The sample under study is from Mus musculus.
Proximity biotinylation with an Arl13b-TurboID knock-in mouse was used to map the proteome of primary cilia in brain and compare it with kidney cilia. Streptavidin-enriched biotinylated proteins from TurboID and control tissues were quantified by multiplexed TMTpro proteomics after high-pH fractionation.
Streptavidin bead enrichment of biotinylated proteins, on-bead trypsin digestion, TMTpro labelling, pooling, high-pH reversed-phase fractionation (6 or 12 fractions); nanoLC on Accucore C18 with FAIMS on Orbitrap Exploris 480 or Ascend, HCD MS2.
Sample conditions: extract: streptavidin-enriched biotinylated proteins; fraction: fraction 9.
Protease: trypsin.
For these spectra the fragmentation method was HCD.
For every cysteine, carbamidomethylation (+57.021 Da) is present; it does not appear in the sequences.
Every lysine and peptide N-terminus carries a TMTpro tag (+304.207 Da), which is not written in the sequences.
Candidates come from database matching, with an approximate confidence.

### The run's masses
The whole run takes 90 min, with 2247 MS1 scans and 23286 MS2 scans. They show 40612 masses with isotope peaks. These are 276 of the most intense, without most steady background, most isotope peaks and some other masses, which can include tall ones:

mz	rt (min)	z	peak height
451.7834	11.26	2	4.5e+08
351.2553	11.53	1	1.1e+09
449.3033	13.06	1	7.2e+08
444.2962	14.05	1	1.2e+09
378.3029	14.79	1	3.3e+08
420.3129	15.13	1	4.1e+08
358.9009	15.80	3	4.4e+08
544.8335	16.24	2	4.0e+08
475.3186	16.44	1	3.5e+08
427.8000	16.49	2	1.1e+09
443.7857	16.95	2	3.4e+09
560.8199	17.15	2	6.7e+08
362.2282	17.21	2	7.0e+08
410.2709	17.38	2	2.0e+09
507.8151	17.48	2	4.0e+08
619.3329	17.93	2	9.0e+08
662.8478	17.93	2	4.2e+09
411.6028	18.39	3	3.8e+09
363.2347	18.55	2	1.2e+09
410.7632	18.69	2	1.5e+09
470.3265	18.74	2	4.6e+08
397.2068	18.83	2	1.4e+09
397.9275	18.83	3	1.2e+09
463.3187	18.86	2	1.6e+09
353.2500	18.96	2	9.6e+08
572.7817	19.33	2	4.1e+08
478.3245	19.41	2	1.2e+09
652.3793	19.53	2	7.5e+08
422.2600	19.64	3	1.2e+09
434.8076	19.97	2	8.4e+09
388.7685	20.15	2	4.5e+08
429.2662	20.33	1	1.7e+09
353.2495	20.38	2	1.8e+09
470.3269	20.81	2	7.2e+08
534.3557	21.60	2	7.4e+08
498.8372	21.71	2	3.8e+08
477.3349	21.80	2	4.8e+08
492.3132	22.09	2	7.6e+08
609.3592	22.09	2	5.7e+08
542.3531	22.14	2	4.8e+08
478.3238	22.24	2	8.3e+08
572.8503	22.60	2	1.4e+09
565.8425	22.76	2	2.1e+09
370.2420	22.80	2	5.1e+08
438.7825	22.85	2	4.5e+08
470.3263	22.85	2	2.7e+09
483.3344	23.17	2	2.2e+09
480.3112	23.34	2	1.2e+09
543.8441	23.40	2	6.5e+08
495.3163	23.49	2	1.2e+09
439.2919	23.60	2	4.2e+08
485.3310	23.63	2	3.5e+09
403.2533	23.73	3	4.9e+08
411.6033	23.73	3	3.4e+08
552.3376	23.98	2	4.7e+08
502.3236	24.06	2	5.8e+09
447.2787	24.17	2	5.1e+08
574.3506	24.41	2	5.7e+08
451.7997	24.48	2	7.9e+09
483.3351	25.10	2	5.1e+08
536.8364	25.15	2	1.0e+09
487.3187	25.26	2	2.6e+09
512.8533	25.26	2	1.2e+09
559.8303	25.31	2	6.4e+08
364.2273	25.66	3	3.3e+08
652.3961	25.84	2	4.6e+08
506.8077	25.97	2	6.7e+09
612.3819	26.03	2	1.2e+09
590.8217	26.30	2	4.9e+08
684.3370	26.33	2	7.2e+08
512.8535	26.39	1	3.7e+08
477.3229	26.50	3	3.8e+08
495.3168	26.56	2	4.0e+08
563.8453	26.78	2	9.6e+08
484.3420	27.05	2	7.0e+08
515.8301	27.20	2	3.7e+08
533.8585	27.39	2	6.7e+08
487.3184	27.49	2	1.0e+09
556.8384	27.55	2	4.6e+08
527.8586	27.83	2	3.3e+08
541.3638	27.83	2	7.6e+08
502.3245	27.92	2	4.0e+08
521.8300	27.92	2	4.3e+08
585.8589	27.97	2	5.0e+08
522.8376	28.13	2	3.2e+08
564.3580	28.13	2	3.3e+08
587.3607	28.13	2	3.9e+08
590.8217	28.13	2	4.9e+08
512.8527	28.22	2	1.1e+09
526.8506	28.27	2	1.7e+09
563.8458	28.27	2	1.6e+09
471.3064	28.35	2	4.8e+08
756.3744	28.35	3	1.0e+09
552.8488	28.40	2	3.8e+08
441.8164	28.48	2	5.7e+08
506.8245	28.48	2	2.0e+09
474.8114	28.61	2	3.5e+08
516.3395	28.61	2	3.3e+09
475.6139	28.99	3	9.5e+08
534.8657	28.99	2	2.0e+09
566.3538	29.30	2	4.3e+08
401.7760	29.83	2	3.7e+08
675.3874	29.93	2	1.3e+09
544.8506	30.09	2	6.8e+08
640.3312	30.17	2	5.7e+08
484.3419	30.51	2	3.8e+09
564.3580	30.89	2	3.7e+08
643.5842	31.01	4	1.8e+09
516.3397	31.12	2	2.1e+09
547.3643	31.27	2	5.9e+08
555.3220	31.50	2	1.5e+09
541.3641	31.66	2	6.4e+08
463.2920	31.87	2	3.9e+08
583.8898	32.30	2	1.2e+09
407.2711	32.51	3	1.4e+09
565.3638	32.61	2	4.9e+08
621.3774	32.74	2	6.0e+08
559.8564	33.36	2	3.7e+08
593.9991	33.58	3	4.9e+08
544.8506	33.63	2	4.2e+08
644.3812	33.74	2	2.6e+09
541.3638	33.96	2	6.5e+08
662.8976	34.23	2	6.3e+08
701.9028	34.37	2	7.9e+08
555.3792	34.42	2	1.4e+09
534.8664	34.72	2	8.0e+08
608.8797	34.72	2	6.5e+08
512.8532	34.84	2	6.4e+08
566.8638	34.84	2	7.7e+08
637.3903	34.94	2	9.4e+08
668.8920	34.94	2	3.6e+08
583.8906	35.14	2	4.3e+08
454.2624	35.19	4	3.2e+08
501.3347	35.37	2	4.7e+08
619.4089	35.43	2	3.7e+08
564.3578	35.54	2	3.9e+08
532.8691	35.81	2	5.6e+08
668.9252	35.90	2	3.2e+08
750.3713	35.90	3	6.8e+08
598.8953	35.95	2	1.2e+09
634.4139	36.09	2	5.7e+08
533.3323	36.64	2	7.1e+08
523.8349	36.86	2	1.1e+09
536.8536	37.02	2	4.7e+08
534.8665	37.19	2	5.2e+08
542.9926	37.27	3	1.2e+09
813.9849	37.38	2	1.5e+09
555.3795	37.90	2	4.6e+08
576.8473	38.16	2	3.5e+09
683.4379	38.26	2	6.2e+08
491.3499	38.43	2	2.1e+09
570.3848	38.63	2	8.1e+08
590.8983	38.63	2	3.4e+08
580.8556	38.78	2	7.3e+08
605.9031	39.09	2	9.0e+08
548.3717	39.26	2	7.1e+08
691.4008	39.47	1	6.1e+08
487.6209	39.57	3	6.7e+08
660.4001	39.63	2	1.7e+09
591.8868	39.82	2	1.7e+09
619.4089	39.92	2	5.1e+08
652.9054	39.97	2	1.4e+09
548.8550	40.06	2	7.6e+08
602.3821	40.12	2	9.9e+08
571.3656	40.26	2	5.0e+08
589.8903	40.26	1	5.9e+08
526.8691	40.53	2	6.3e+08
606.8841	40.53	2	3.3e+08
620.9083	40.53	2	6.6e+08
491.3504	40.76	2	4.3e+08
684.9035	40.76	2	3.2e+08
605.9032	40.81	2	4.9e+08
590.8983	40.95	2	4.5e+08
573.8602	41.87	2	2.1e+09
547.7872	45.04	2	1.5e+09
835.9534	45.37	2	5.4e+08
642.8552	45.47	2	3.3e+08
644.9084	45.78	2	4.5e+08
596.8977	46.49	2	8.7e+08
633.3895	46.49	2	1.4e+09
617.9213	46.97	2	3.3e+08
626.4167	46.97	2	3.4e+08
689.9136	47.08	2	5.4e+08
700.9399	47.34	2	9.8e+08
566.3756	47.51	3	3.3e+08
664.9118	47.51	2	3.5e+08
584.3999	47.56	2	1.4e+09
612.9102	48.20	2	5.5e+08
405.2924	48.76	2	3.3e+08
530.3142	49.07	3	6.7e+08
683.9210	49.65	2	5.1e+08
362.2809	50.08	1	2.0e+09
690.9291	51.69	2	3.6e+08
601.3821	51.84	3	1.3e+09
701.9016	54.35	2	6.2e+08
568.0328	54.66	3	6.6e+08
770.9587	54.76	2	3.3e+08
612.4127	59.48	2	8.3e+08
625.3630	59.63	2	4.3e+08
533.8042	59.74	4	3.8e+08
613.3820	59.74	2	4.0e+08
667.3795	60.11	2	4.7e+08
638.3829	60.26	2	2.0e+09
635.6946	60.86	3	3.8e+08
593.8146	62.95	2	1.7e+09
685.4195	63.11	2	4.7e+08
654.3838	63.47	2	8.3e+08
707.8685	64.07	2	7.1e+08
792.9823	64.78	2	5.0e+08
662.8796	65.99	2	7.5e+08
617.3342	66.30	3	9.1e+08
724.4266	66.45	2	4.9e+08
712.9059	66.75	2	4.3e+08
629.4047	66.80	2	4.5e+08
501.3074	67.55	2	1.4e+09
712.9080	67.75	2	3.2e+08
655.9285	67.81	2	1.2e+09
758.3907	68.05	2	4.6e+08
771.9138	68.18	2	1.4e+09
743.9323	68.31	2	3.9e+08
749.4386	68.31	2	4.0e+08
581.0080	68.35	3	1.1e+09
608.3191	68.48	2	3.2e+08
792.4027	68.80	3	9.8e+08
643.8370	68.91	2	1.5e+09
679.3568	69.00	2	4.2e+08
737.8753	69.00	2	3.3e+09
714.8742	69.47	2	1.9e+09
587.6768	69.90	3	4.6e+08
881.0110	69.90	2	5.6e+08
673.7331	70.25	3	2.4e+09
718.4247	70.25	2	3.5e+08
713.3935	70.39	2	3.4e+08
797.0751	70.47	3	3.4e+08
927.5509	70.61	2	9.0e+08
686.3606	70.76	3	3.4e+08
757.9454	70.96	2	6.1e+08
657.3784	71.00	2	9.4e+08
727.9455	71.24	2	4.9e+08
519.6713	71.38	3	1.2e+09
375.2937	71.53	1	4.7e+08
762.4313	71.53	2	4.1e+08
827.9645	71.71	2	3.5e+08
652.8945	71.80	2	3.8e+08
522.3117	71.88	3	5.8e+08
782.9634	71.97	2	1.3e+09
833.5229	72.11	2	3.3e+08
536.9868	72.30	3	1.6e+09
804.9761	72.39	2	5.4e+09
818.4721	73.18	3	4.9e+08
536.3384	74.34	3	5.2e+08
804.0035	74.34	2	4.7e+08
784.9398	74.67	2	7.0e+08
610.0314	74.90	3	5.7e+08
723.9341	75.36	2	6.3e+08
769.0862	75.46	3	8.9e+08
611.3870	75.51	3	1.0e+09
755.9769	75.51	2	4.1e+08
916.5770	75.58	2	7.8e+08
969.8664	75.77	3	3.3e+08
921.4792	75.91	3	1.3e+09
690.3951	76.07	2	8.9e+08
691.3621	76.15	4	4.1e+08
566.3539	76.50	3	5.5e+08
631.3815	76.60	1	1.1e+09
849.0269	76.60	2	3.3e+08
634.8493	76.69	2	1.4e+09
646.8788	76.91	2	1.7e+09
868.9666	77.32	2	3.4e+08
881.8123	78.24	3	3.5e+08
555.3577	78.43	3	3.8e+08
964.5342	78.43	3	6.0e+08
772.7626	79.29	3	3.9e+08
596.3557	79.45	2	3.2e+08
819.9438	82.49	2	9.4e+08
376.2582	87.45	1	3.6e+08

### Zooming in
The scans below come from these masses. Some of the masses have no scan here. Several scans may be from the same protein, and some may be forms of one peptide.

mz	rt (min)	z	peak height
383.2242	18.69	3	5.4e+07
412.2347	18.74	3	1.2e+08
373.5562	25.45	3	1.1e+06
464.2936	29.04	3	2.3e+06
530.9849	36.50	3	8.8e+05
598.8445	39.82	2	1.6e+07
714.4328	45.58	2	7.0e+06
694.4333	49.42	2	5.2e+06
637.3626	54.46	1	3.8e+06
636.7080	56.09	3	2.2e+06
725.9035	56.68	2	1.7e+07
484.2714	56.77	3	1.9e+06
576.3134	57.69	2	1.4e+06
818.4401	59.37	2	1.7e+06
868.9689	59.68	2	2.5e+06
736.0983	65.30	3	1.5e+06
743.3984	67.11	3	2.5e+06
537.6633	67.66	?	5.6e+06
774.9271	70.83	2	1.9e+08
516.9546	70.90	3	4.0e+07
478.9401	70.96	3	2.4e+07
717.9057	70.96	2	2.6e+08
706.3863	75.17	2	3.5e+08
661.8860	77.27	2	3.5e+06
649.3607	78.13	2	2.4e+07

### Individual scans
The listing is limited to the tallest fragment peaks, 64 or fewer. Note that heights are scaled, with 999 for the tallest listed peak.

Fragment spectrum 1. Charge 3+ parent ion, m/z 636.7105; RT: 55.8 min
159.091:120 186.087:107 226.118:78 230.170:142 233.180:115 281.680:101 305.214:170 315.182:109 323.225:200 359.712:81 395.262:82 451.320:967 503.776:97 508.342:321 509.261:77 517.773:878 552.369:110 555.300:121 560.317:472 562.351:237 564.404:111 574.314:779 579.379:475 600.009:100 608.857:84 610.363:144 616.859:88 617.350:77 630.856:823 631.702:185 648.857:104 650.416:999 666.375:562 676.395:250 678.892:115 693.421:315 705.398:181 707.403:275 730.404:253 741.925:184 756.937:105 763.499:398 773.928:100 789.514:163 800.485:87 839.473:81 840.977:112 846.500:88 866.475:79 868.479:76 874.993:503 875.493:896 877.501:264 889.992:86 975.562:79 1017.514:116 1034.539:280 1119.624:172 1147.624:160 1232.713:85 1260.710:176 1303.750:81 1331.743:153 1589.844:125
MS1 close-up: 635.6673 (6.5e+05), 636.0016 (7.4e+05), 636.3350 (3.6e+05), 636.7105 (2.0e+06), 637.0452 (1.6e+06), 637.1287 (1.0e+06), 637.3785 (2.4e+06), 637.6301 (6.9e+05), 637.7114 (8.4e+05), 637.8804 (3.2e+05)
Plausible peptides:
  SIGNLGQQLGQGK - confident, 99%
From: RasGAP-activating-like protein 1 (Rasal1, Q9Z268)
Peak annotations: 451.320 -> y1; 508.342 -> y2; 693.421 -> y4; 562.351 -> b3; 676.395 -> b4; 846.500 -> b6; 305.214 -> tag ion

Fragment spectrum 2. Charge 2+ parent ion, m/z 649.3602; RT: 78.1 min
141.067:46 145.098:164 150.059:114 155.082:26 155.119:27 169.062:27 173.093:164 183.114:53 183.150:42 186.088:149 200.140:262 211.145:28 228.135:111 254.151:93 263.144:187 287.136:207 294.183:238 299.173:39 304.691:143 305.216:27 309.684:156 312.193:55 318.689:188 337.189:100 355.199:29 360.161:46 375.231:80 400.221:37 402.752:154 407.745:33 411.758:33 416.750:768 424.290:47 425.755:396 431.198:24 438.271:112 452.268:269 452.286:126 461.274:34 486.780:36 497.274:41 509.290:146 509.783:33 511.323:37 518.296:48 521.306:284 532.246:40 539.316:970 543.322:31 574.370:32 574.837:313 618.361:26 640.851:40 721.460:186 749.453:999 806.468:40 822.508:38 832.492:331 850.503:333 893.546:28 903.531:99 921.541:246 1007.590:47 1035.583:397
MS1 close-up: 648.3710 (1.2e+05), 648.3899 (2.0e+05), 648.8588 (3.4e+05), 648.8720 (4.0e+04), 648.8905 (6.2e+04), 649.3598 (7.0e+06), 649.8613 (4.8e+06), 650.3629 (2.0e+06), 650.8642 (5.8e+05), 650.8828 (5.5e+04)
Plausible peptides:
  FSPLTANLM - confident, 99%
From: ATP synthase peripheral stalk subunit OSCP, mitochondrial (Atp5po, Q9DB20)
Peak annotations: 150.059 -> y1; 263.144 -> y2; 452.286 -> b1; 539.316 -> b2; 749.453 -> b4; 850.503 -> b5; 921.541 -> b6; 1035.583 -> b7; 360.161 -> y3-17; 431.198 -> y4-17; 532.246 -> y5-17; 521.306 -> b2-18; 618.361 -> b3-18; 832.492 -> b5-18; 903.531 -> b6-18; 424.290 -> a1; 511.323 -> a2; 721.460 -> a4; 822.508 -> a5; 893.546 -> a6; 1007.590 -> a7; 640.851 -> prec-17^2; 145.098 -> internal-TA-28; 155.082 -> internal-TA-18; 173.093 -> internal-TA; 183.150 -> internal-PL-28; 186.088 -> internal-AN; 200.140 -> internal-NL-28; 211.145 -> internal-PL; 228.135 -> internal-NL; 287.136 -> internal-TAN; 294.183 -> internal-PLT-18; 299.173 -> internal-ANL; 312.193 -> internal-PLT; 400.221 -> internal-LTAN; 497.274 -> internal-PLTAN; 305.216 -> tag ion

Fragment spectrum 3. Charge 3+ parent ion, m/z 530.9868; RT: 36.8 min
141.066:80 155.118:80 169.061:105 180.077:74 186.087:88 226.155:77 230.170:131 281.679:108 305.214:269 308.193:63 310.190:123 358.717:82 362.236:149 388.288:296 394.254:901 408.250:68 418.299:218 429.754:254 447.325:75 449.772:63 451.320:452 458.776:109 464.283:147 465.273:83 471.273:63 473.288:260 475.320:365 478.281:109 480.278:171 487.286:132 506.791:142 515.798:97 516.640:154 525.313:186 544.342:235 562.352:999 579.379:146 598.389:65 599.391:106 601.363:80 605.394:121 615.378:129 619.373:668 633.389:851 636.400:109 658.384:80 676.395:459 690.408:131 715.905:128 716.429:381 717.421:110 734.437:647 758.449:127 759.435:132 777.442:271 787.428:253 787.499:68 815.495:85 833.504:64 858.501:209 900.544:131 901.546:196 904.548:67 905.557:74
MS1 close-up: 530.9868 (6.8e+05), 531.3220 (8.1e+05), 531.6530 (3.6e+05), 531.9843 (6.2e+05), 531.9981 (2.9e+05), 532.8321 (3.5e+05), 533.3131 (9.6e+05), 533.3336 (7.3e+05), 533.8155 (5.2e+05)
Plausible peptides: not identified

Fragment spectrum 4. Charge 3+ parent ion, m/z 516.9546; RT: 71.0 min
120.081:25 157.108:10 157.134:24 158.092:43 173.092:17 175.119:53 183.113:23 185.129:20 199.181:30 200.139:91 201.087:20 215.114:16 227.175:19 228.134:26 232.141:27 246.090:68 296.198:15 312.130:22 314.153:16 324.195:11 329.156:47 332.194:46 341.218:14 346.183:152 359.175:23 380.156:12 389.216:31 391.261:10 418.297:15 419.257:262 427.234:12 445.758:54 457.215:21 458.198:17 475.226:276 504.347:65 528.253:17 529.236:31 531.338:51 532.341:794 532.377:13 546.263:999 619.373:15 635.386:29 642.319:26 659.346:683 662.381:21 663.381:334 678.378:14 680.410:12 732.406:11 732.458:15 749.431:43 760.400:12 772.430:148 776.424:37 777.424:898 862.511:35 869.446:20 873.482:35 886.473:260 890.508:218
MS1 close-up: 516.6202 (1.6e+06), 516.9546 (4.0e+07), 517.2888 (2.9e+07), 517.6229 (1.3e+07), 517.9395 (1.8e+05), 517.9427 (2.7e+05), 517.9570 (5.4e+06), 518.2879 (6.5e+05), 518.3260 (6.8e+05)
Plausible peptides:
  NLMNLLAENGR - confident, 99%
From: ATP synthase peripheral stalk subunit OSCP, mitochondrial (Atp5po, Q9DB20)
Peak annotations: 175.119 -> y1; 232.141 -> y2; 346.183 -> y3; 475.226 -> y4; 546.263 -> y5; 659.346 -> y6; 772.430 -> y7; 886.473 -> y8; 419.257 -> b1; 532.341 -> b2; 663.381 -> b3; 777.424 -> b4; 890.508 -> b5; 157.108 -> y1-18; 158.092 -> y1-17; 215.114 -> y2-17; 329.156 -> y3-17; 457.215 -> y4-18; 458.198 -> y4-17; 528.253 -> y5-18; 529.236 -> y5-17; 642.319 -> y6-17; 869.446 -> y8-17; 760.400 -> b4-17; 873.482 -> b5-17; 391.261 -> a1; 504.347 -> a2; 635.386 -> a3; 749.431 -> a4; 862.511 -> a5; 157.134 -> internal-LA-28; 173.092 -> internal-AE-28; 185.129 -> internal-LA; 199.181 -> internal-LL-28; 200.139 -> internal-NL-28; 201.087 -> internal-AE; 227.175 -> internal-LL; 228.134 -> internal-NL; 246.090 -> internal-MN; 341.218 -> internal-NLL; 359.175 -> internal-LMN

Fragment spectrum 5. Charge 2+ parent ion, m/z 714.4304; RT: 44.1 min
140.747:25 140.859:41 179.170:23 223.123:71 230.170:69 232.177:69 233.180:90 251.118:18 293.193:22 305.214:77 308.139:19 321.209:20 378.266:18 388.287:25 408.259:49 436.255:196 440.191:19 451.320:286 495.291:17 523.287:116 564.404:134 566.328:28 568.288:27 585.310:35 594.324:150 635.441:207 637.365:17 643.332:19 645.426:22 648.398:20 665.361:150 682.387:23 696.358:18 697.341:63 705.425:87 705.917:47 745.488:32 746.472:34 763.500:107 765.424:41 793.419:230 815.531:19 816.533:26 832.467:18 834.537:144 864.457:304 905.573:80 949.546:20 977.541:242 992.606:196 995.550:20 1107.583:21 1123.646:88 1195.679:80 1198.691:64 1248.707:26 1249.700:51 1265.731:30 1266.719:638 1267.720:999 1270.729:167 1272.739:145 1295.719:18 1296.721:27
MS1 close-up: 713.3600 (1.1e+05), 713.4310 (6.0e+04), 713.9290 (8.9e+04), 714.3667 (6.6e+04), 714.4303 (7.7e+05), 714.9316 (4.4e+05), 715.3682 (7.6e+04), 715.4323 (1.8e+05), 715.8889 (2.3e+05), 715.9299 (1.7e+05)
Plausible peptides:
  MSAAQALK - confident, 99%
From: Plectin (Plec, Q9QXS1)
Peak annotations: 451.320 -> y1; 564.404 -> y2; 635.441 -> y3; 763.500 -> y4; 834.537 -> y5; 905.573 -> y6; 992.606 -> y7; 436.255 -> b1; 523.287 -> b2; 594.324 -> b3; 665.361 -> b4; 793.419 -> b5; 864.457 -> b6; 977.541 -> b7; 745.488 -> y4-18; 746.472 -> y4-17; 408.259 -> a1; 495.291 -> a2; 566.328 -> a3; 637.365 -> a4; 765.424 -> a5; 949.546 -> a7; 705.425 -> prec-18^2; 705.917 -> prec-17^2; 305.214 -> tag ion

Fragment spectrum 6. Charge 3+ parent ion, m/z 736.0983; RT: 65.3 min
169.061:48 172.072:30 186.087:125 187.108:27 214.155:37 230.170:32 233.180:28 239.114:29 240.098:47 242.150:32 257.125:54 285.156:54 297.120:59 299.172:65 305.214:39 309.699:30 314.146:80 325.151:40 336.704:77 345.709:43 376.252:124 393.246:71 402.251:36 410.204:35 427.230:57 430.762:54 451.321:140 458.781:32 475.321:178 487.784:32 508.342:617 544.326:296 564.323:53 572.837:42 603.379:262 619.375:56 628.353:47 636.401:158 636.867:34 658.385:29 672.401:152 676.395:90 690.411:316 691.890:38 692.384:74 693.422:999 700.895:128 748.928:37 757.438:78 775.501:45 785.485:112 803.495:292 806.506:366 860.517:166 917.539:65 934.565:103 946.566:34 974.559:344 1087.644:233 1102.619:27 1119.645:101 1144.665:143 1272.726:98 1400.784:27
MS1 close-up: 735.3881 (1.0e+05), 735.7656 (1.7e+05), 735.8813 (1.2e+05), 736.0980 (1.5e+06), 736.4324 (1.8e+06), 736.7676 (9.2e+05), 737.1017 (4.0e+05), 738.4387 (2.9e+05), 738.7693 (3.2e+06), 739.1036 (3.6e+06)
Compared with scan 1, the neutral mass is about 298.16 Da heavier. Recurring here: scan 1's y1, y2 and y4. Moved by the same mass: scan 1's b3 to 860.517 (b6 here), b4 to 974.559 (b7 here), b6 to 1144.665 (b9 here).
Plausible peptides:
  AVQSIGNLGQQLGQGK - confident, 99%
From: RasGAP-activating-like protein 1 (Rasal1, Q9Z268)
Peak annotations: 451.321 -> y1; 508.342 -> y2; 636.401 -> y3; 693.422 -> y4; 806.506 -> y5; 934.565 -> y6; 1119.645 -> y8; 376.252 -> b1; 475.321 -> b2; 603.379 -> b3; 690.411 -> b4; 803.495 -> b5; 860.517 -> b6; 974.559 -> b7; 1087.644 -> b8; 1144.665 -> b9; 1272.726 -> b10; 1400.784 -> b11; 619.375 -> y3-17; 676.395 -> y4-17; 917.539 -> y6-17; 1102.619 -> y8-17; 672.401 -> b4-18; 785.485 -> b5-18; 775.501 -> a5; 946.566 -> a7; 172.072 -> internal-GN; 186.087 -> internal-GQ; 214.155 -> internal-QL-28; 242.150 -> internal-QL; 257.125 -> internal-QQ; 285.156 -> internal-IGN; 299.172 -> internal-LGQ; 314.146 -> internal-GQQ; 427.230 -> internal-LGQQ; 305.214 -> tag ion

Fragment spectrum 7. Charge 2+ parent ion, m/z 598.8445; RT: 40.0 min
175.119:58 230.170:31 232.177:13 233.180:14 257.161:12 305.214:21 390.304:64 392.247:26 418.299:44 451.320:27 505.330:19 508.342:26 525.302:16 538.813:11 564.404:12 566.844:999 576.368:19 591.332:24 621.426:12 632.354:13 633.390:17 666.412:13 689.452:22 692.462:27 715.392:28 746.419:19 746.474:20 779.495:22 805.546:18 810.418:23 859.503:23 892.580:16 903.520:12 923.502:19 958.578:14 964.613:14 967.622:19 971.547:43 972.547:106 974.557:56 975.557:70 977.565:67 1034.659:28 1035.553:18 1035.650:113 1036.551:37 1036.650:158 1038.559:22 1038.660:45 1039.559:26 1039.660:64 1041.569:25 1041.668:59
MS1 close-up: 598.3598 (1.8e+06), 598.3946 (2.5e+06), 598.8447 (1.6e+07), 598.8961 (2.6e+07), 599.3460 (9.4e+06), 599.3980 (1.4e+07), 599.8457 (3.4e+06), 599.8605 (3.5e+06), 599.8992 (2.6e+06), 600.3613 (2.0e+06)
Plausible peptides:
  IM[+15.9949]GGMIVR - leaning, 65%
  IMGGM[+15.9949]IVR - doubtful, 15%
The site of the modification is ambiguous.
From: ATP synthase peripheral stalk subunit OSCP, mitochondrial (Atp5po, Q9DB20), if the peptide is right
Peak annotations under the best match: 175.119 -> y1; 632.354 -> y6; 418.299 -> b1; 810.418 -> b5; 923.502 -> b6; 257.161 -> y2-17; 715.392 -> y7-64; 746.419 -> b5-64; 859.503 -> b6-64; 958.578 -> b7-64; 390.304 -> a1; 566.844 -> prec-64^2; 305.214 -> tag ion

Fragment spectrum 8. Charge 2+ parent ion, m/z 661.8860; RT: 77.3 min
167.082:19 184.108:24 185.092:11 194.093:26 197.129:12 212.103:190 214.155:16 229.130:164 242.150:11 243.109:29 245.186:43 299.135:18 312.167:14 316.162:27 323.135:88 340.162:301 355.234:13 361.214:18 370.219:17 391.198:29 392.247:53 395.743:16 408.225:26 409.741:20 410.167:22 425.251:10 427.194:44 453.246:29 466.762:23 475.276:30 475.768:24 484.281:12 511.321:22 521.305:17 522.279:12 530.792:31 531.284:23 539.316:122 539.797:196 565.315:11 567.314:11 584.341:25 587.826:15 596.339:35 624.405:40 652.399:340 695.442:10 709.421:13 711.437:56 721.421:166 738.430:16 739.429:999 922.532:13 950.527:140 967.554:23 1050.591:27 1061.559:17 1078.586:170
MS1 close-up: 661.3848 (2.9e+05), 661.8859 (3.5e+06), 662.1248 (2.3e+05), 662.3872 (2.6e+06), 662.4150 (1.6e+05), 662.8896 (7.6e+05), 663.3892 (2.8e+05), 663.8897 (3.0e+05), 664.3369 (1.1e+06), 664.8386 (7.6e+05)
Plausible peptides:
  SFLSPNQIL - confident, 99%
From: ATP synthase peripheral stalk subunit OSCP, mitochondrial (Atp5po, Q9DB20)
Peak annotations: 245.186 -> y2; 584.341 -> y5; 392.247 -> b1; 539.316 -> b2; 652.399 -> b3; 739.429 -> b4; 950.527 -> b6; 1078.586 -> b7; 355.234 -> y3-18; 567.314 -> y5-17; 521.305 -> b2-18; 721.421 -> b4-18; 1061.559 -> b7-17; 511.321 -> a2; 624.405 -> a3; 711.437 -> a4; 922.532 -> a6; 1050.591 -> a7; 167.082 -> internal-SP-18; 184.108 -> internal-PN-28; 185.092 -> internal-SP; 212.103 -> internal-PN; 214.155 -> internal-QI-28; 242.150 -> internal-QI; 243.109 -> internal-NQ; 299.135 -> internal-SPN; 340.162 -> internal-PNQ; 427.194 -> internal-SPNQ; 453.246 -> internal-PNQI

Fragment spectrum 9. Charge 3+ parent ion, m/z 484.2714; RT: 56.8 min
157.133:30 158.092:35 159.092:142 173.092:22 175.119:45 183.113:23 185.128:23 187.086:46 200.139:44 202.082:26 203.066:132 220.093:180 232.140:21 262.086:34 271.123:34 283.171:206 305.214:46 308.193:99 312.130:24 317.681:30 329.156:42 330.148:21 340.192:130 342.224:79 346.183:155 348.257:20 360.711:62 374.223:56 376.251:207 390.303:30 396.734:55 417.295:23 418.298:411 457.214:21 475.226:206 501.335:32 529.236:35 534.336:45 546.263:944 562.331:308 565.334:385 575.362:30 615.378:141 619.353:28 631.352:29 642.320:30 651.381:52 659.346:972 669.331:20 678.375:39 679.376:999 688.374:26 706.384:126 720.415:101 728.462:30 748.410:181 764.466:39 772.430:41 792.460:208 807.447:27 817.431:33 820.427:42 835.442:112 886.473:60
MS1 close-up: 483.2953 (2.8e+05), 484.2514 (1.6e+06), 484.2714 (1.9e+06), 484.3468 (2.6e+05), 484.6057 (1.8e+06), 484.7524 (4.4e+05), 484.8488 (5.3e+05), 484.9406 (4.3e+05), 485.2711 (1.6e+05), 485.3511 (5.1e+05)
Compared with scan 4, the neutral mass is about 98.05 Da lighter. Recurring here: scan 4's y1, y2, y3, y4, y5, y6, y7 and y8. Moved by the same mass: that scan's b3 to 565.334 (b2 here), b4 to 679.376 (b3 here), b5 to 792.460 (b4 here).
Plausible peptides:
  LM[+15.9949]NLLAENGR - confident, 99%
From: ATP synthase peripheral stalk subunit OSCP, mitochondrial (Atp5po, Q9DB20)
Peak annotations: 175.119 -> y1; 232.140 -> y2; 346.183 -> y3; 475.226 -> y4; 546.263 -> y5; 659.346 -> y6; 772.430 -> y7; 886.473 -> y8; 418.298 -> b1; 565.334 -> b2; 679.376 -> b3; 792.460 -> b4; 158.092 -> y1-17; 329.156 -> y3-17; 457.214 -> y4-18; 529.236 -> y5-17; 642.320 -> y6-17; 501.335 -> b2-64; 615.378 -> b3-64; 728.462 -> b4-64; 390.303 -> a1; 651.381 -> a3; 764.466 -> a4; 157.133 -> internal-LA-28; 185.128 -> internal-LA; 262.086 -> internal-M[+15.9949]N; 305.214 -> tag ion

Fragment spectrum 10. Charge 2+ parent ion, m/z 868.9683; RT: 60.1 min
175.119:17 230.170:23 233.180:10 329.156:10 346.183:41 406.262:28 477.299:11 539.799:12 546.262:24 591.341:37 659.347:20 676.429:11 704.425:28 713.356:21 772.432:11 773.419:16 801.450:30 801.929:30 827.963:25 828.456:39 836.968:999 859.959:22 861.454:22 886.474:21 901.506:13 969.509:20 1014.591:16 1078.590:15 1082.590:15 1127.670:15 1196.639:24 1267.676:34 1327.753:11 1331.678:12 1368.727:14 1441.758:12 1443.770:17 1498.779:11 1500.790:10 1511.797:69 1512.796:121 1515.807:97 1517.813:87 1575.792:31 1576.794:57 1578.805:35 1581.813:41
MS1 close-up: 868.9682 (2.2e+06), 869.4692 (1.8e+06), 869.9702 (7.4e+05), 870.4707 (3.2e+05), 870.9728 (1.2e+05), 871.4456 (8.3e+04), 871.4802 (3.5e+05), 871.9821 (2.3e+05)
Compared with scan 9, this peptide measures about 286.13 Da heavier. Shared peaks include scan 9's y1, y3, y5, y6, y7 and y8. Moved by the same mass: scan 9's b1 to 704.425 (b4 here), b4 to 1078.590 (b7 here).
Plausible peptides:
  TANLM[+15.9949]NLLAENGR - fairly confident, 90%
From: ATP synthase peripheral stalk subunit OSCP, mitochondrial (Atp5po, Q9DB20)
Peak annotations: 175.119 -> y1; 346.183 -> y3; 546.262 -> y5; 659.347 -> y6; 772.432 -> y7; 886.474 -> y8; 1331.678 -> y12; 406.262 -> b1; 477.299 -> b2; 591.341 -> b3; 704.425 -> b4; 1078.590 -> b7; 329.156 -> y3-17; 969.509 -> y9-64; 1082.590 -> y10-64; 1196.639 -> y11-64; 1267.676 -> y12-64; 901.506 -> b6-64; 1014.591 -> b7-64; 1127.670 -> b8-64; 1327.753 -> b10-64; 676.429 -> a4; 836.968 -> prec-64^2; 859.959 -> prec-18^2

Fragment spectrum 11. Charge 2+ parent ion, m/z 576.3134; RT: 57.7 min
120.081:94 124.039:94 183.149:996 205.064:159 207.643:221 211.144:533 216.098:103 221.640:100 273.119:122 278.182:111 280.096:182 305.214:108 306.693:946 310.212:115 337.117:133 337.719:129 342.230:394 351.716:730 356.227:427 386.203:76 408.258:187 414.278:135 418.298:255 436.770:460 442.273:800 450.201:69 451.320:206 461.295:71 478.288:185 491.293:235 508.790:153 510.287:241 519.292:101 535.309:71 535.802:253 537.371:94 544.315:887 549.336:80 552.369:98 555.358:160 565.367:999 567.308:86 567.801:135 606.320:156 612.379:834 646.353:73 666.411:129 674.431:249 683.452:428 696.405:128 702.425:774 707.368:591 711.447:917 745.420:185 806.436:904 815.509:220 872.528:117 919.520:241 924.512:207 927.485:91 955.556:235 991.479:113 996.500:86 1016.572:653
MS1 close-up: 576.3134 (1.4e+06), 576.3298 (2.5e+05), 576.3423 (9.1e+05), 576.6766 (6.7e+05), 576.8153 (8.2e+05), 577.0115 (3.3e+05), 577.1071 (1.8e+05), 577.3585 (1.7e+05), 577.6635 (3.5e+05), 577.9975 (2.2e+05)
Plausible peptides:
  LFHLGM[+15.9949]N - confident, 99%
From: Sulfide:quinone oxidoreductase, mitochondrial (Sqor, Q9R112)
Peak annotations: 280.096 -> y2; 337.117 -> y3; 450.201 -> y4; 418.298 -> b1; 565.367 -> b2; 702.425 -> b3; 815.509 -> b4; 408.258 -> b4^2; 872.528 -> b5; 436.770 -> b5^2; 510.287 -> b6^2; 216.098 -> y2-64; 273.119 -> y3-64; 386.203 -> y4-64; 537.371 -> a2; 674.431 -> a3; 544.315 -> prec-64^2; 567.308 -> prec-18^2; 567.801 -> prec-17^2; 120.081 -> Imm-F; 305.214 -> tag ion

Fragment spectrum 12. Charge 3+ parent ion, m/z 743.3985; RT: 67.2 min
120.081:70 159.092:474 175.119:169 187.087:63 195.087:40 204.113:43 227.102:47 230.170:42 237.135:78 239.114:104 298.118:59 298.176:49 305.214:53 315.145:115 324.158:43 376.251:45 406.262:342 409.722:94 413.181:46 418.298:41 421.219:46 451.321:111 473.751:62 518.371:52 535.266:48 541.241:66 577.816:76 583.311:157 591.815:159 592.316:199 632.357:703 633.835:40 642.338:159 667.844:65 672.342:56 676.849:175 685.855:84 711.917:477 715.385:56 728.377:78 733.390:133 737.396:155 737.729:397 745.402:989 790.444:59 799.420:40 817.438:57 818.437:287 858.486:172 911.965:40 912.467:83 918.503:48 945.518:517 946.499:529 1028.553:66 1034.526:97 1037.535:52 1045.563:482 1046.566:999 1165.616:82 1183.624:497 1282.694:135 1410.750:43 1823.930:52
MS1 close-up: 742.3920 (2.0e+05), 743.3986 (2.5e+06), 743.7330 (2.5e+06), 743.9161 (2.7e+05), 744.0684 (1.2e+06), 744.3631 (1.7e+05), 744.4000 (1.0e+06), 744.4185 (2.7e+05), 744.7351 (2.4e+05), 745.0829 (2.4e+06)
Plausible peptides:
  TPEWQVHTSIPLSCIR - confident, 99%
From: RasGAP-activating-like protein 1 (Rasal1, Q9Z268)
Peak annotations: 175.119 -> y1; 535.266 -> y4; 745.402 -> y6; 858.486 -> y7; 945.518 -> y8; 1046.566 -> y9; 1183.624 -> y10; 592.316 -> y10^2; 1282.694 -> y11; 1410.750 -> y12; 911.965 -> y15^2; 406.262 -> b1; 632.357 -> b3; 818.437 -> b4; 946.499 -> b5; 1045.563 -> b6; 591.815 -> b7^2; 642.338 -> b8^2; 685.855 -> b9^2; 728.377 -> y6-17; 676.849 -> b9-18^2; 733.390 -> b10-18^2; 790.444 -> a4; 918.503 -> a5; 737.396 -> prec-18^3; 737.729 -> prec-17^3; 227.102 -> internal-PE; 237.135 -> internal-VH; 239.114 -> internal-HT; 298.176 -> internal-SIP; 315.145 -> internal-WQ; 413.181 -> internal-PEW; 541.241 -> internal-PEWQ; 159.092 -> Imm-W; 305.214 -> tag ion; 912.467 -> y15^2 13C

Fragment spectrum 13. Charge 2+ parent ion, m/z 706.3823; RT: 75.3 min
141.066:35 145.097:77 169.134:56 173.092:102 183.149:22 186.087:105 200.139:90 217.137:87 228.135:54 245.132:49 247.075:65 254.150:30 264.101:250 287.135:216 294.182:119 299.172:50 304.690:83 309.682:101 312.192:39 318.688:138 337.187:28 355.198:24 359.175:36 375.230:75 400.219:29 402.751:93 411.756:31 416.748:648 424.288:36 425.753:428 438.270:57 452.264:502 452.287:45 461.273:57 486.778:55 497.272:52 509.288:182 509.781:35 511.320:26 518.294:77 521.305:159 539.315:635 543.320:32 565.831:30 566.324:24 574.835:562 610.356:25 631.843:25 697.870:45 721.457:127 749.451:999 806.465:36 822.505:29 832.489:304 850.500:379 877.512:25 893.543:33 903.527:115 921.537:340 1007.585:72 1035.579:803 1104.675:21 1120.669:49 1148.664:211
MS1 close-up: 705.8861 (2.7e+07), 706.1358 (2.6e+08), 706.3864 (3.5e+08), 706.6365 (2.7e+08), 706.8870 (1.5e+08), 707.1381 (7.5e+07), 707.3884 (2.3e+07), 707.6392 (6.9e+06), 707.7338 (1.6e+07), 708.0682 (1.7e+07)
Against scan 2, this peptide measures about 114.04 Da heavier. The peaks in common include that scan's b1, b2, b4, b5, b6 and b7. Shifted by that mass: that scan's y1 to 264.101 (y2 here).
Plausible peptides:
  FSPLTANLMN - confident, 99%
From: ATP synthase peripheral stalk subunit OSCP, mitochondrial (Atp5po, Q9DB20)
Peak annotations: 264.101 -> y2; 452.287 -> b1; 539.315 -> b2; 749.451 -> b4; 850.500 -> b5; 921.537 -> b6; 1035.579 -> b7; 1148.664 -> b8; 247.075 -> y2-17; 359.175 -> y3-18; 521.305 -> b2-18; 832.489 -> b5-18; 903.527 -> b6-18; 424.288 -> a1; 511.320 -> a2; 721.457 -> a4; 822.505 -> a5; 893.543 -> a6; 1007.585 -> a7; 1120.669 -> a8; 697.870 -> prec-17^2; 145.097 -> internal-TA-28; 173.092 -> internal-TA; 186.087 -> internal-AN; 200.139 -> internal-NL-28; 217.137 -> internal-LM-28; 228.135 -> internal-NL; 245.132 -> internal-LM; 287.135 -> internal-TAN; 294.182 -> internal-PLT-18; 299.172 -> internal-ANL; 312.192 -> internal-PLT; 400.219 -> internal-LTAN; 497.272 -> internal-PLTAN; 610.356 -> internal-PLTANL

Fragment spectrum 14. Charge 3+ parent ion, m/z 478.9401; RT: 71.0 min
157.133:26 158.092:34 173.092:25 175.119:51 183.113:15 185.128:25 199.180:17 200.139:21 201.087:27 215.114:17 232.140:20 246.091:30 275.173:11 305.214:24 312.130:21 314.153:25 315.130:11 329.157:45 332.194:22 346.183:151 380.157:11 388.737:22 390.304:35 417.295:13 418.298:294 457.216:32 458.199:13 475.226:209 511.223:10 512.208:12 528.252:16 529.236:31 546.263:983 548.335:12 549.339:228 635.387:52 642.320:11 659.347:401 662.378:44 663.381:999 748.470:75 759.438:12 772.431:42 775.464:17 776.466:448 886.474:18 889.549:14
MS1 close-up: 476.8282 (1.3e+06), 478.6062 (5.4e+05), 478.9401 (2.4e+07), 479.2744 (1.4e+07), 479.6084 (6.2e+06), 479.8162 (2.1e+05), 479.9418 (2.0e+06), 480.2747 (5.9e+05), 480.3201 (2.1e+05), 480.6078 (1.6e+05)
Against scan 9, this peptide measures about 15.99 Da lighter. Recurring here: that scan's y1, y2, y3, y4, y5, y6, y7 and y8. Moved by the same mass: scan 9's b2 to 549.339, b3 to 663.381, b4 to 776.466.
Plausible peptides:
  LMNLLAENGR - confident, 99%
From: ATP synthase peripheral stalk subunit OSCP, mitochondrial (Atp5po, Q9DB20)
Peak annotations: 175.119 -> y1; 232.140 -> y2; 346.183 -> y3; 475.226 -> y4; 546.263 -> y5; 659.347 -> y6; 772.431 -> y7; 886.474 -> y8; 418.298 -> b1; 549.339 -> b2; 663.381 -> b3; 776.466 -> b4; 889.549 -> b5; 158.092 -> y1-17; 215.114 -> y2-17; 329.157 -> y3-17; 457.216 -> y4-18; 458.199 -> y4-17; 528.252 -> y5-18; 529.236 -> y5-17; 642.320 -> y6-17; 759.438 -> b4-17; 390.304 -> a1; 635.387 -> a3; 748.470 -> a4; 157.133 -> internal-LA-28; 173.092 -> internal-AE-28; 185.128 -> internal-LA; 201.087 -> internal-AE; 246.091 -> internal-MN; 315.130 -> internal-AEN; 305.214 -> tag ion

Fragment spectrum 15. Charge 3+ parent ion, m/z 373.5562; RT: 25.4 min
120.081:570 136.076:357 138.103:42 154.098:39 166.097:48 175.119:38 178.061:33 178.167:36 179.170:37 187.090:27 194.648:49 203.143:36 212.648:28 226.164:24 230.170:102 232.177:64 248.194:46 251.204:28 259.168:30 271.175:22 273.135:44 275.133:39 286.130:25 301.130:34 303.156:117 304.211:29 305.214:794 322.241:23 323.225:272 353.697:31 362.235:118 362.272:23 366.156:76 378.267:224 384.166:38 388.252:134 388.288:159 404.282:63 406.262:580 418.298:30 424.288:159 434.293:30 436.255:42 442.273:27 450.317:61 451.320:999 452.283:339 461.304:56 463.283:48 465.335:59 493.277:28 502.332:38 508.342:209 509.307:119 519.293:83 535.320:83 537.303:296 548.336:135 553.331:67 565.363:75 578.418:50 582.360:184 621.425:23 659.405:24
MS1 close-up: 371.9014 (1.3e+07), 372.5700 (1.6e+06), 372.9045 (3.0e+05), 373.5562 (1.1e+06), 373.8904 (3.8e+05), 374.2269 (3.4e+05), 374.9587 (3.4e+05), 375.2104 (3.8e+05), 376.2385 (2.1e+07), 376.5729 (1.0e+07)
Plausible peptides: no reliable match

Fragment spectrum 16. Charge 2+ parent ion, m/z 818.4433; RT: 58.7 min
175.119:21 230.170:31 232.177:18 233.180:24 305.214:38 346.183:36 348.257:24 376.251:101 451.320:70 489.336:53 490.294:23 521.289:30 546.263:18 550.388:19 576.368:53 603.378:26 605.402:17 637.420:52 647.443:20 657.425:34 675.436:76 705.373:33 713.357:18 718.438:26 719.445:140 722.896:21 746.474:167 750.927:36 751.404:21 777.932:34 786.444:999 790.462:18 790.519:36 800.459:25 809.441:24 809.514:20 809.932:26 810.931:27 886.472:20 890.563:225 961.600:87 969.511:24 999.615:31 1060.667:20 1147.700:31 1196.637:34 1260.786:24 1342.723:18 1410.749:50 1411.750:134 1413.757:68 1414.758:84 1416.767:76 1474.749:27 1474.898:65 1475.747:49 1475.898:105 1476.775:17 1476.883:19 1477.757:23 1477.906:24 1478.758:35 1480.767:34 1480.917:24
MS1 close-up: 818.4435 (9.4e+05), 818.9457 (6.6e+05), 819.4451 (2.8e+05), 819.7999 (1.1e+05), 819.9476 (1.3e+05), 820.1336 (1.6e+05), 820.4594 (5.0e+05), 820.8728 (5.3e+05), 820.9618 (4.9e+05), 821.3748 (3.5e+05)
Against scan 10, this peptide measures about 101.05 Da lighter. Recurring here: that scan's y1, y3, y5 and y8. Shifted by that mass: scan 10's b2 to 376.251 (b1 here), b3 to 490.294 (b2 here), b4 to 603.378 (b3 here).
Plausible peptides:
  ANLM[+15.9949]NLLAENGR - leaning, 75%
From: ATP synthase peripheral stalk subunit OSCP, mitochondrial (Atp5po, Q9DB20), if the peptide is right
Peak annotations: 175.119 -> y1; 346.183 -> y3; 546.263 -> y5; 886.472 -> y8; 376.251 -> b1; 490.294 -> b2; 603.378 -> b3; 969.511 -> y9-64; 1196.637 -> y11-64; 800.459 -> b5-64; 348.257 -> a1; 786.444 -> prec-64^2; 809.441 -> prec-18^2; 809.932 -> prec-17^2; 305.214 -> tag ion

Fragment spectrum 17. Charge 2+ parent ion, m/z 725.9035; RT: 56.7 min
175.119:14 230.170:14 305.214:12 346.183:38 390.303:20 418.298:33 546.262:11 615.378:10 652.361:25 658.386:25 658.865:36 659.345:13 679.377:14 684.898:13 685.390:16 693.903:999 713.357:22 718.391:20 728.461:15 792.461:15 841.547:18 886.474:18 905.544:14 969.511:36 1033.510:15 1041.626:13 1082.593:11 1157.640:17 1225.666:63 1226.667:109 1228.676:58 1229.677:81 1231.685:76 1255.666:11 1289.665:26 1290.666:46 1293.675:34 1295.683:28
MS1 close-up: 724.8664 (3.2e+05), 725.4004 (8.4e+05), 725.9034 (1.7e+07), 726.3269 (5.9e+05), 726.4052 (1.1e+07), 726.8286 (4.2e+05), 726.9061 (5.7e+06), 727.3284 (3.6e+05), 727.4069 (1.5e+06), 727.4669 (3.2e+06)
The same neutral mass as scan 9, at another charge and at about the same time. Recurring here: scan 9's b1, b3, b4, y1, y3, y5, y6 and y8.
Plausible peptides:
  LM[+15.9949]NLLAENGR - fairly confident, 90%
From: ATP synthase peripheral stalk subunit OSCP, mitochondrial (Atp5po, Q9DB20)
Peak annotations: 175.119 -> y1; 346.183 -> y3; 546.262 -> y5; 659.345 -> y6; 886.474 -> y8; 1033.510 -> y9; 418.298 -> b1; 679.377 -> b3; 792.461 -> b4; 905.544 -> b5; 969.511 -> y9-64; 615.378 -> b3-64; 728.461 -> b4-64; 841.547 -> b5-64; 1041.626 -> b7-64; 390.303 -> a1; 693.903 -> prec-64^2; 305.214 -> tag ion

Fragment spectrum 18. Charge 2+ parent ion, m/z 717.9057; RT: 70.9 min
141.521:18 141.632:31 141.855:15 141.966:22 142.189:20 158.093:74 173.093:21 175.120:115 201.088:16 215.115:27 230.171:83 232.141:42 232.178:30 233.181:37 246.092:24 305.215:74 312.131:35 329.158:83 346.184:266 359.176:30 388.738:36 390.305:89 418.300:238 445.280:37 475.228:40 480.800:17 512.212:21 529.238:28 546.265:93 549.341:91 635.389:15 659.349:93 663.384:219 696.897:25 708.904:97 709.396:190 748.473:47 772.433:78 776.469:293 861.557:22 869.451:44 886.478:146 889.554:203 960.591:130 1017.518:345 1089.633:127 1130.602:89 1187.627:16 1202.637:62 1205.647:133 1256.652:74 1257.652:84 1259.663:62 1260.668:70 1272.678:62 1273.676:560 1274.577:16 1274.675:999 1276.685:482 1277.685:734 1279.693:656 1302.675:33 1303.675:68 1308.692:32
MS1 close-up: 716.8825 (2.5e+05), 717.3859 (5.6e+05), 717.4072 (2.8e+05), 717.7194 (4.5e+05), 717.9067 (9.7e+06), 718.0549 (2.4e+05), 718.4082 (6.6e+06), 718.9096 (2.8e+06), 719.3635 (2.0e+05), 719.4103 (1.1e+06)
Same neutral mass as scan 14, in a different charge state and at about the same time. Shared peaks include scan 14's y1, y2, y3, y4, y5, y6, y7 and y8.
Plausible peptides:
  LMNLLAENGR - confident, 99%
From: ATP synthase peripheral stalk subunit OSCP, mitochondrial (Atp5po, Q9DB20)
Peak annotations: 175.120 -> y1; 232.141 -> y2; 346.184 -> y3; 475.228 -> y4; 546.265 -> y5; 659.349 -> y6; 772.433 -> y7; 886.478 -> y8; 1017.518 -> y9; 418.300 -> b1; 549.341 -> b2; 663.384 -> b3; 776.469 -> b4; 889.554 -> b5; 960.591 -> b6; 1089.633 -> b7; 158.093 -> y1-17; 215.115 -> y2-17; 329.158 -> y3-17; 529.238 -> y5-17; 869.451 -> y8-17; 390.305 -> a1; 635.389 -> a3; 748.473 -> a4; 861.557 -> a5; 708.904 -> prec-18^2; 709.396 -> prec-17^2; 359.176 -> internal-MNL; 305.215 -> tag ion

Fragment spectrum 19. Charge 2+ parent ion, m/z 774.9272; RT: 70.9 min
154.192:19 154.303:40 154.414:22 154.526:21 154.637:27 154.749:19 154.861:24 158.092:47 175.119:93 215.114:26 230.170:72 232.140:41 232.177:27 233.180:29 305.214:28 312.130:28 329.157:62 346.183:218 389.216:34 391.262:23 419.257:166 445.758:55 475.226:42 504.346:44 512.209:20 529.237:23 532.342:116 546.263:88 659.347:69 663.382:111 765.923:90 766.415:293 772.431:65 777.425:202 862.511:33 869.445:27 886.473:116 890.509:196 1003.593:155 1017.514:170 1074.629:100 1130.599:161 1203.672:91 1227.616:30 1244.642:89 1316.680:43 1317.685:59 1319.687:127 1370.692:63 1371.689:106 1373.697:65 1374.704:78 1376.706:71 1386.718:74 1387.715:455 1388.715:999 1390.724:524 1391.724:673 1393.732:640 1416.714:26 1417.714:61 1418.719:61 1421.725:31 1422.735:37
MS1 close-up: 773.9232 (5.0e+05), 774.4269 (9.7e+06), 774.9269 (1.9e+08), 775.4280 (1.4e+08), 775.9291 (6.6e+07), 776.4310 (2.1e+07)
The same neutral mass as scan 4, in a different charge state and at about the same time. Recurring here: that scan's y1, y2, y3, y4, y5, y6, y7 and y8.
Plausible peptides:
  NLMNLLAENGR - confident, 99%
From: ATP synthase peripheral stalk subunit OSCP, mitochondrial (Atp5po, Q9DB20)
Peak annotations: 175.119 -> y1; 232.140 -> y2; 346.183 -> y3; 475.226 -> y4; 546.263 -> y5; 659.347 -> y6; 772.431 -> y7; 886.473 -> y8; 1017.514 -> y9; 1130.599 -> y10; 419.257 -> b1; 532.342 -> b2; 663.382 -> b3; 777.425 -> b4; 890.509 -> b5; 1003.593 -> b6; 1074.629 -> b7; 1203.672 -> b8; 158.092 -> y1-17; 215.114 -> y2-17; 329.157 -> y3-17; 529.237 -> y5-17; 869.445 -> y8-17; 391.262 -> a1; 504.346 -> a2; 862.511 -> a5; 765.923 -> prec-18^2; 766.415 -> prec-17^2; 305.214 -> tag ion

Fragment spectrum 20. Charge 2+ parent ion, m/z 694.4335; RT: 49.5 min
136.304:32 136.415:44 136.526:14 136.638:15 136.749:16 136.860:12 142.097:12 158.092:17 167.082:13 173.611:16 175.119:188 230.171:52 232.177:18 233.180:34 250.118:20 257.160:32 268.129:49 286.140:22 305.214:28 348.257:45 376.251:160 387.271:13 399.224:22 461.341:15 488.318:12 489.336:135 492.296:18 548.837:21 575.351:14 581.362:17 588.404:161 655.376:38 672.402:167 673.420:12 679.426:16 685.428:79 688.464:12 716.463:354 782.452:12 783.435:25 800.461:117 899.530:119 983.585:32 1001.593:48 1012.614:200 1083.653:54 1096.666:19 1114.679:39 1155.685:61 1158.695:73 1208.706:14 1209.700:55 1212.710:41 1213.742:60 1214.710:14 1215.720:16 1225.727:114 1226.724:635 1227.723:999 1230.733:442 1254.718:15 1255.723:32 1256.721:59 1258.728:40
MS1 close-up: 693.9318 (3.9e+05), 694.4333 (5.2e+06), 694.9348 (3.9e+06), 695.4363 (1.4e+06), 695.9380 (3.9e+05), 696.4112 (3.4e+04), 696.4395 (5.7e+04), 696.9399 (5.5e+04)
Plausible peptides:
  ALVQPSTIVR - confident, 99%
From: RasGAP-activating-like protein 1 (Rasal1, Q9Z268)
Peak annotations: 175.119 -> y1; 387.271 -> y3; 488.318 -> y4; 575.351 -> y5; 672.402 -> y6; 800.461 -> y7; 899.530 -> y8; 1012.614 -> y9; 376.251 -> b1; 489.336 -> b2; 588.404 -> b3; 716.463 -> b4; 1001.593 -> b7; 1114.679 -> b8; 1213.742 -> b9; 158.092 -> y1-17; 257.160 -> y2-17; 655.376 -> y6-17; 782.452 -> y7-18; 783.435 -> y7-17; 983.585 -> b7-18; 1096.666 -> b8-18; 348.257 -> a1; 461.341 -> a2; 688.464 -> a4; 685.428 -> prec-18^2; 268.129 -> internal-PST-18; 286.140 -> internal-PST; 399.224 -> internal-PSTI; 305.214 -> tag ion

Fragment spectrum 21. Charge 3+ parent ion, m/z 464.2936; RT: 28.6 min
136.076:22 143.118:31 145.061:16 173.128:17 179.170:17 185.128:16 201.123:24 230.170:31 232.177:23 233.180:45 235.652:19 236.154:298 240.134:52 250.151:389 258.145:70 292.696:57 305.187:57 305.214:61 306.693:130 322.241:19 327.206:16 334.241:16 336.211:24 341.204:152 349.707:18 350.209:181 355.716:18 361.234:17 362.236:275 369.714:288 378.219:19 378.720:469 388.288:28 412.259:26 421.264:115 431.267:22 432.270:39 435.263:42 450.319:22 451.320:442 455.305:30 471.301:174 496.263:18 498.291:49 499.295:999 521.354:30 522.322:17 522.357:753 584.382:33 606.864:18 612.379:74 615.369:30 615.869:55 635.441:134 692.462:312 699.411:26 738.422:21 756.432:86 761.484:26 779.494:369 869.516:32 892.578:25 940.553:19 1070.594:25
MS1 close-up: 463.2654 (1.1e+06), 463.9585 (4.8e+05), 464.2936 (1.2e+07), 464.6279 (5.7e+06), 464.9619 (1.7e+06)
Plausible peptides:
  GHLSGLAK - confident, 99%
From: Plectin (Plec, Q9QXS1)
Peak annotations: 451.320 -> y1; 522.357 -> y2; 635.441 -> y3; 692.462 -> y4; 779.494 -> y5; 892.578 -> y6; 362.236 -> b1; 499.295 -> b2; 250.151 -> b2^2; 612.379 -> b3; 306.693 -> b3^2; 699.411 -> b4; 350.209 -> b4^2; 756.432 -> b5; 378.720 -> b5^2; 869.516 -> b6; 435.263 -> b6^2; 940.553 -> b7; 761.484 -> y5-18; 341.204 -> b4-18^2; 738.422 -> b5-18; 369.714 -> b5-18^2; 334.241 -> a1; 471.301 -> a2; 584.382 -> a3; 145.061 -> internal-SG; 173.128 -> internal-LS-28; 185.128 -> internal-LA; 201.123 -> internal-LS; 240.134 -> internal-LSG-18; 258.145 -> internal-LSG; 305.214 -> tag ion

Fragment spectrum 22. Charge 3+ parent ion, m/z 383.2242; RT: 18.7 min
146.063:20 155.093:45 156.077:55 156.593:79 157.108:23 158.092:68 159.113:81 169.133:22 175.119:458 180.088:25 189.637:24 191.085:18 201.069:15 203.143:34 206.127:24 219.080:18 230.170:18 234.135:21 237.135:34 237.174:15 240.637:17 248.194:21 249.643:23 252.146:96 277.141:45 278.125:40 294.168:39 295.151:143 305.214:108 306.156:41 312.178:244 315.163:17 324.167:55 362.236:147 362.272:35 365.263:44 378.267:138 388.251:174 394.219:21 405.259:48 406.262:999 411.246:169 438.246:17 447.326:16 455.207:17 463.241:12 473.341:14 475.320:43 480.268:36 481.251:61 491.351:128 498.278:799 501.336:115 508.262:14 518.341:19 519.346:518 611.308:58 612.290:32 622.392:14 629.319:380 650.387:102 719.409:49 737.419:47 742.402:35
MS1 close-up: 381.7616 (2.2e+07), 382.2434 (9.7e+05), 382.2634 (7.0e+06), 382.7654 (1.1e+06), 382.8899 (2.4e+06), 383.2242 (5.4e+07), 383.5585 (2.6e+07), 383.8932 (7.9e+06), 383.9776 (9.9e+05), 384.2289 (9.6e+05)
Plausible peptides:
  TIMSVHR - confident, 99%
From: ATP synthase peripheral stalk subunit OSCP, mitochondrial (Atp5po, Q9DB20)
Peak annotations: 175.119 -> y1; 312.178 -> y2; 156.593 -> y2^2; 411.246 -> y3; 206.127 -> y3^2; 498.278 -> y4; 249.643 -> y4^2; 629.319 -> y5; 315.163 -> y5^2; 742.402 -> y6; 406.262 -> b1; 519.346 -> b2; 650.387 -> b3; 737.419 -> b4; 157.108 -> y1-18; 158.092 -> y1-17; 294.168 -> y2-18; 295.151 -> y2-17; 394.219 -> y3-17; 480.268 -> y4-18; 481.251 -> y4-17; 240.637 -> y4-18^2; 611.308 -> y5-18; 612.290 -> y5-17; 306.156 -> y5-18^2; 501.336 -> b2-18; 719.409 -> b4-18; 378.267 -> a1; 491.351 -> a2; 622.392 -> a3; 191.085 -> internal-MS-28; 201.069 -> internal-MS-18; 219.080 -> internal-MS; 237.135 -> internal-VH; 324.167 -> internal-SVH; 455.207 -> internal-MSVH; 305.214 -> tag ion

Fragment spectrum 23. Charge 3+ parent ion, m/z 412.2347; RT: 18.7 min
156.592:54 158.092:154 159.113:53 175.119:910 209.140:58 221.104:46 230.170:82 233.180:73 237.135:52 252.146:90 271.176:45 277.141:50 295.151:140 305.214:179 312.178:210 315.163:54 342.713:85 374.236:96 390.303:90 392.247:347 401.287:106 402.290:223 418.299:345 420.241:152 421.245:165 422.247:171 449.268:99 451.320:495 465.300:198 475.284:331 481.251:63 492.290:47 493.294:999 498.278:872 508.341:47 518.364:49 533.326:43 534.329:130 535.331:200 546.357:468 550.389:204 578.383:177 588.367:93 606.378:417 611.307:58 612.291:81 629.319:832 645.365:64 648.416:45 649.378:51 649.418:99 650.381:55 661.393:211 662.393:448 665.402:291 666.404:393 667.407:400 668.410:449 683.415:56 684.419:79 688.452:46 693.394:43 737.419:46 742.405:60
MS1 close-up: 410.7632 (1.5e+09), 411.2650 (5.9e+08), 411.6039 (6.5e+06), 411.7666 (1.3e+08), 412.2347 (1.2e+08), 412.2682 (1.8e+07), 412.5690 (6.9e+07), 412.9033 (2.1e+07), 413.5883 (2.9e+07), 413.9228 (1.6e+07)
Relative to scan 22, the neutral mass is about 87.03 Da heavier. Recurring here: that scan's y1, y2, y2^2, y4, y5, y5^2 and y6. Shifted by that mass: scan 22's b1 to 493.294 (b2 here), b2 to 606.378 (b3 here), b3 to 737.419 (b4 here).
Plausible peptides:
  STIMSVHR - confident, 99%
From: ATP synthase peripheral stalk subunit OSCP, mitochondrial (Atp5po, Q9DB20)
Peak annotations: 175.119 -> y1; 312.178 -> y2; 156.592 -> y2^2; 498.278 -> y4; 629.319 -> y5; 315.163 -> y5^2; 742.405 -> y6; 392.247 -> b1; 493.294 -> b2; 606.378 -> b3; 737.419 -> b4; 158.092 -> y1-17; 295.151 -> y2-17; 481.251 -> y4-17; 611.307 -> y5-18; 612.291 -> y5-17; 475.284 -> b2-18; 588.367 -> b3-18; 465.300 -> a2; 578.383 -> a3; 209.140 -> internal-VH-28; 237.135 -> internal-VH; 305.214 -> tag ion

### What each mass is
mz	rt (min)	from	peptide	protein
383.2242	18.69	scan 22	TIMSVHR	Atp5po
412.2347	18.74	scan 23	STIMSVHR	Atp5po
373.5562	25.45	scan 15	no label	-
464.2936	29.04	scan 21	GHLSGLAK	Plec
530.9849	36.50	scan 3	no label	-
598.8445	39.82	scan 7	IM[+15.9949]GGMIVR (uncertain)	Atp5po, if the peptide is right
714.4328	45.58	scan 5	MSAAQALK	Plec
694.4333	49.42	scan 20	ALVQPSTIVR	Rasal1
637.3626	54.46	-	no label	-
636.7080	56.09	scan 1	SIGNLGQQLGQGK	Rasal1
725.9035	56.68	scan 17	LM[+15.9949]NLLAENGR	Atp5po
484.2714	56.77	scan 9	LM[+15.9949]NLLAENGR	Atp5po
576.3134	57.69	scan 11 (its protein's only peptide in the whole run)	LFHLGM[+15.9949]N	Sqor (rests on one peptide)
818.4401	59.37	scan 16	ANLM[+15.9949]NLLAENGR (uncertain)	Atp5po, if the peptide is right
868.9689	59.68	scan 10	TANLM[+15.9949]NLLAENGR	Atp5po
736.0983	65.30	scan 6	AVQSIGNLGQQLGQGK	Rasal1
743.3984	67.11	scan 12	TPEWQVHTSIPLSCIR	Rasal1
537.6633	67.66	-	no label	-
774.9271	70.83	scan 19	NLMNLLAENGR	Atp5po
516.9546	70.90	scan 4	NLMNLLAENGR	Atp5po
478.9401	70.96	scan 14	LMNLLAENGR	Atp5po
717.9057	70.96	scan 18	LMNLLAENGR	Atp5po
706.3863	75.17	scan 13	FSPLTANLMN	Atp5po
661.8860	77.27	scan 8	SFLSPNQIL	Atp5po
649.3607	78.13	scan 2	FSPLTANLM	Atp5po

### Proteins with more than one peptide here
- Scans 1, 6, 12 and 20: 4 peptides of RasGAP-activating-like protein 1 (Rasal1, Q9Z268). These scans cover residues 504-519, 559-568 and 605-620 of its 799 residues.
- Scans 2, 4, 8, 9, 10, 13, 14, 17, 18, 19, 22 and 23: 8 peptides of ATP synthase peripheral stalk subunit OSCP, mitochondrial (Atp5po, Q9DB20). These scans cover residues 101-117, 129-136 and 163-171 of its 213 residues. Scans 7 and 16 may belong here too.
- Scans 5 and 21: 2 peptides of Plectin (Plec, Q9QXS1). These scans cover residues 924-931 and 4512-4519 of its 4691 residues.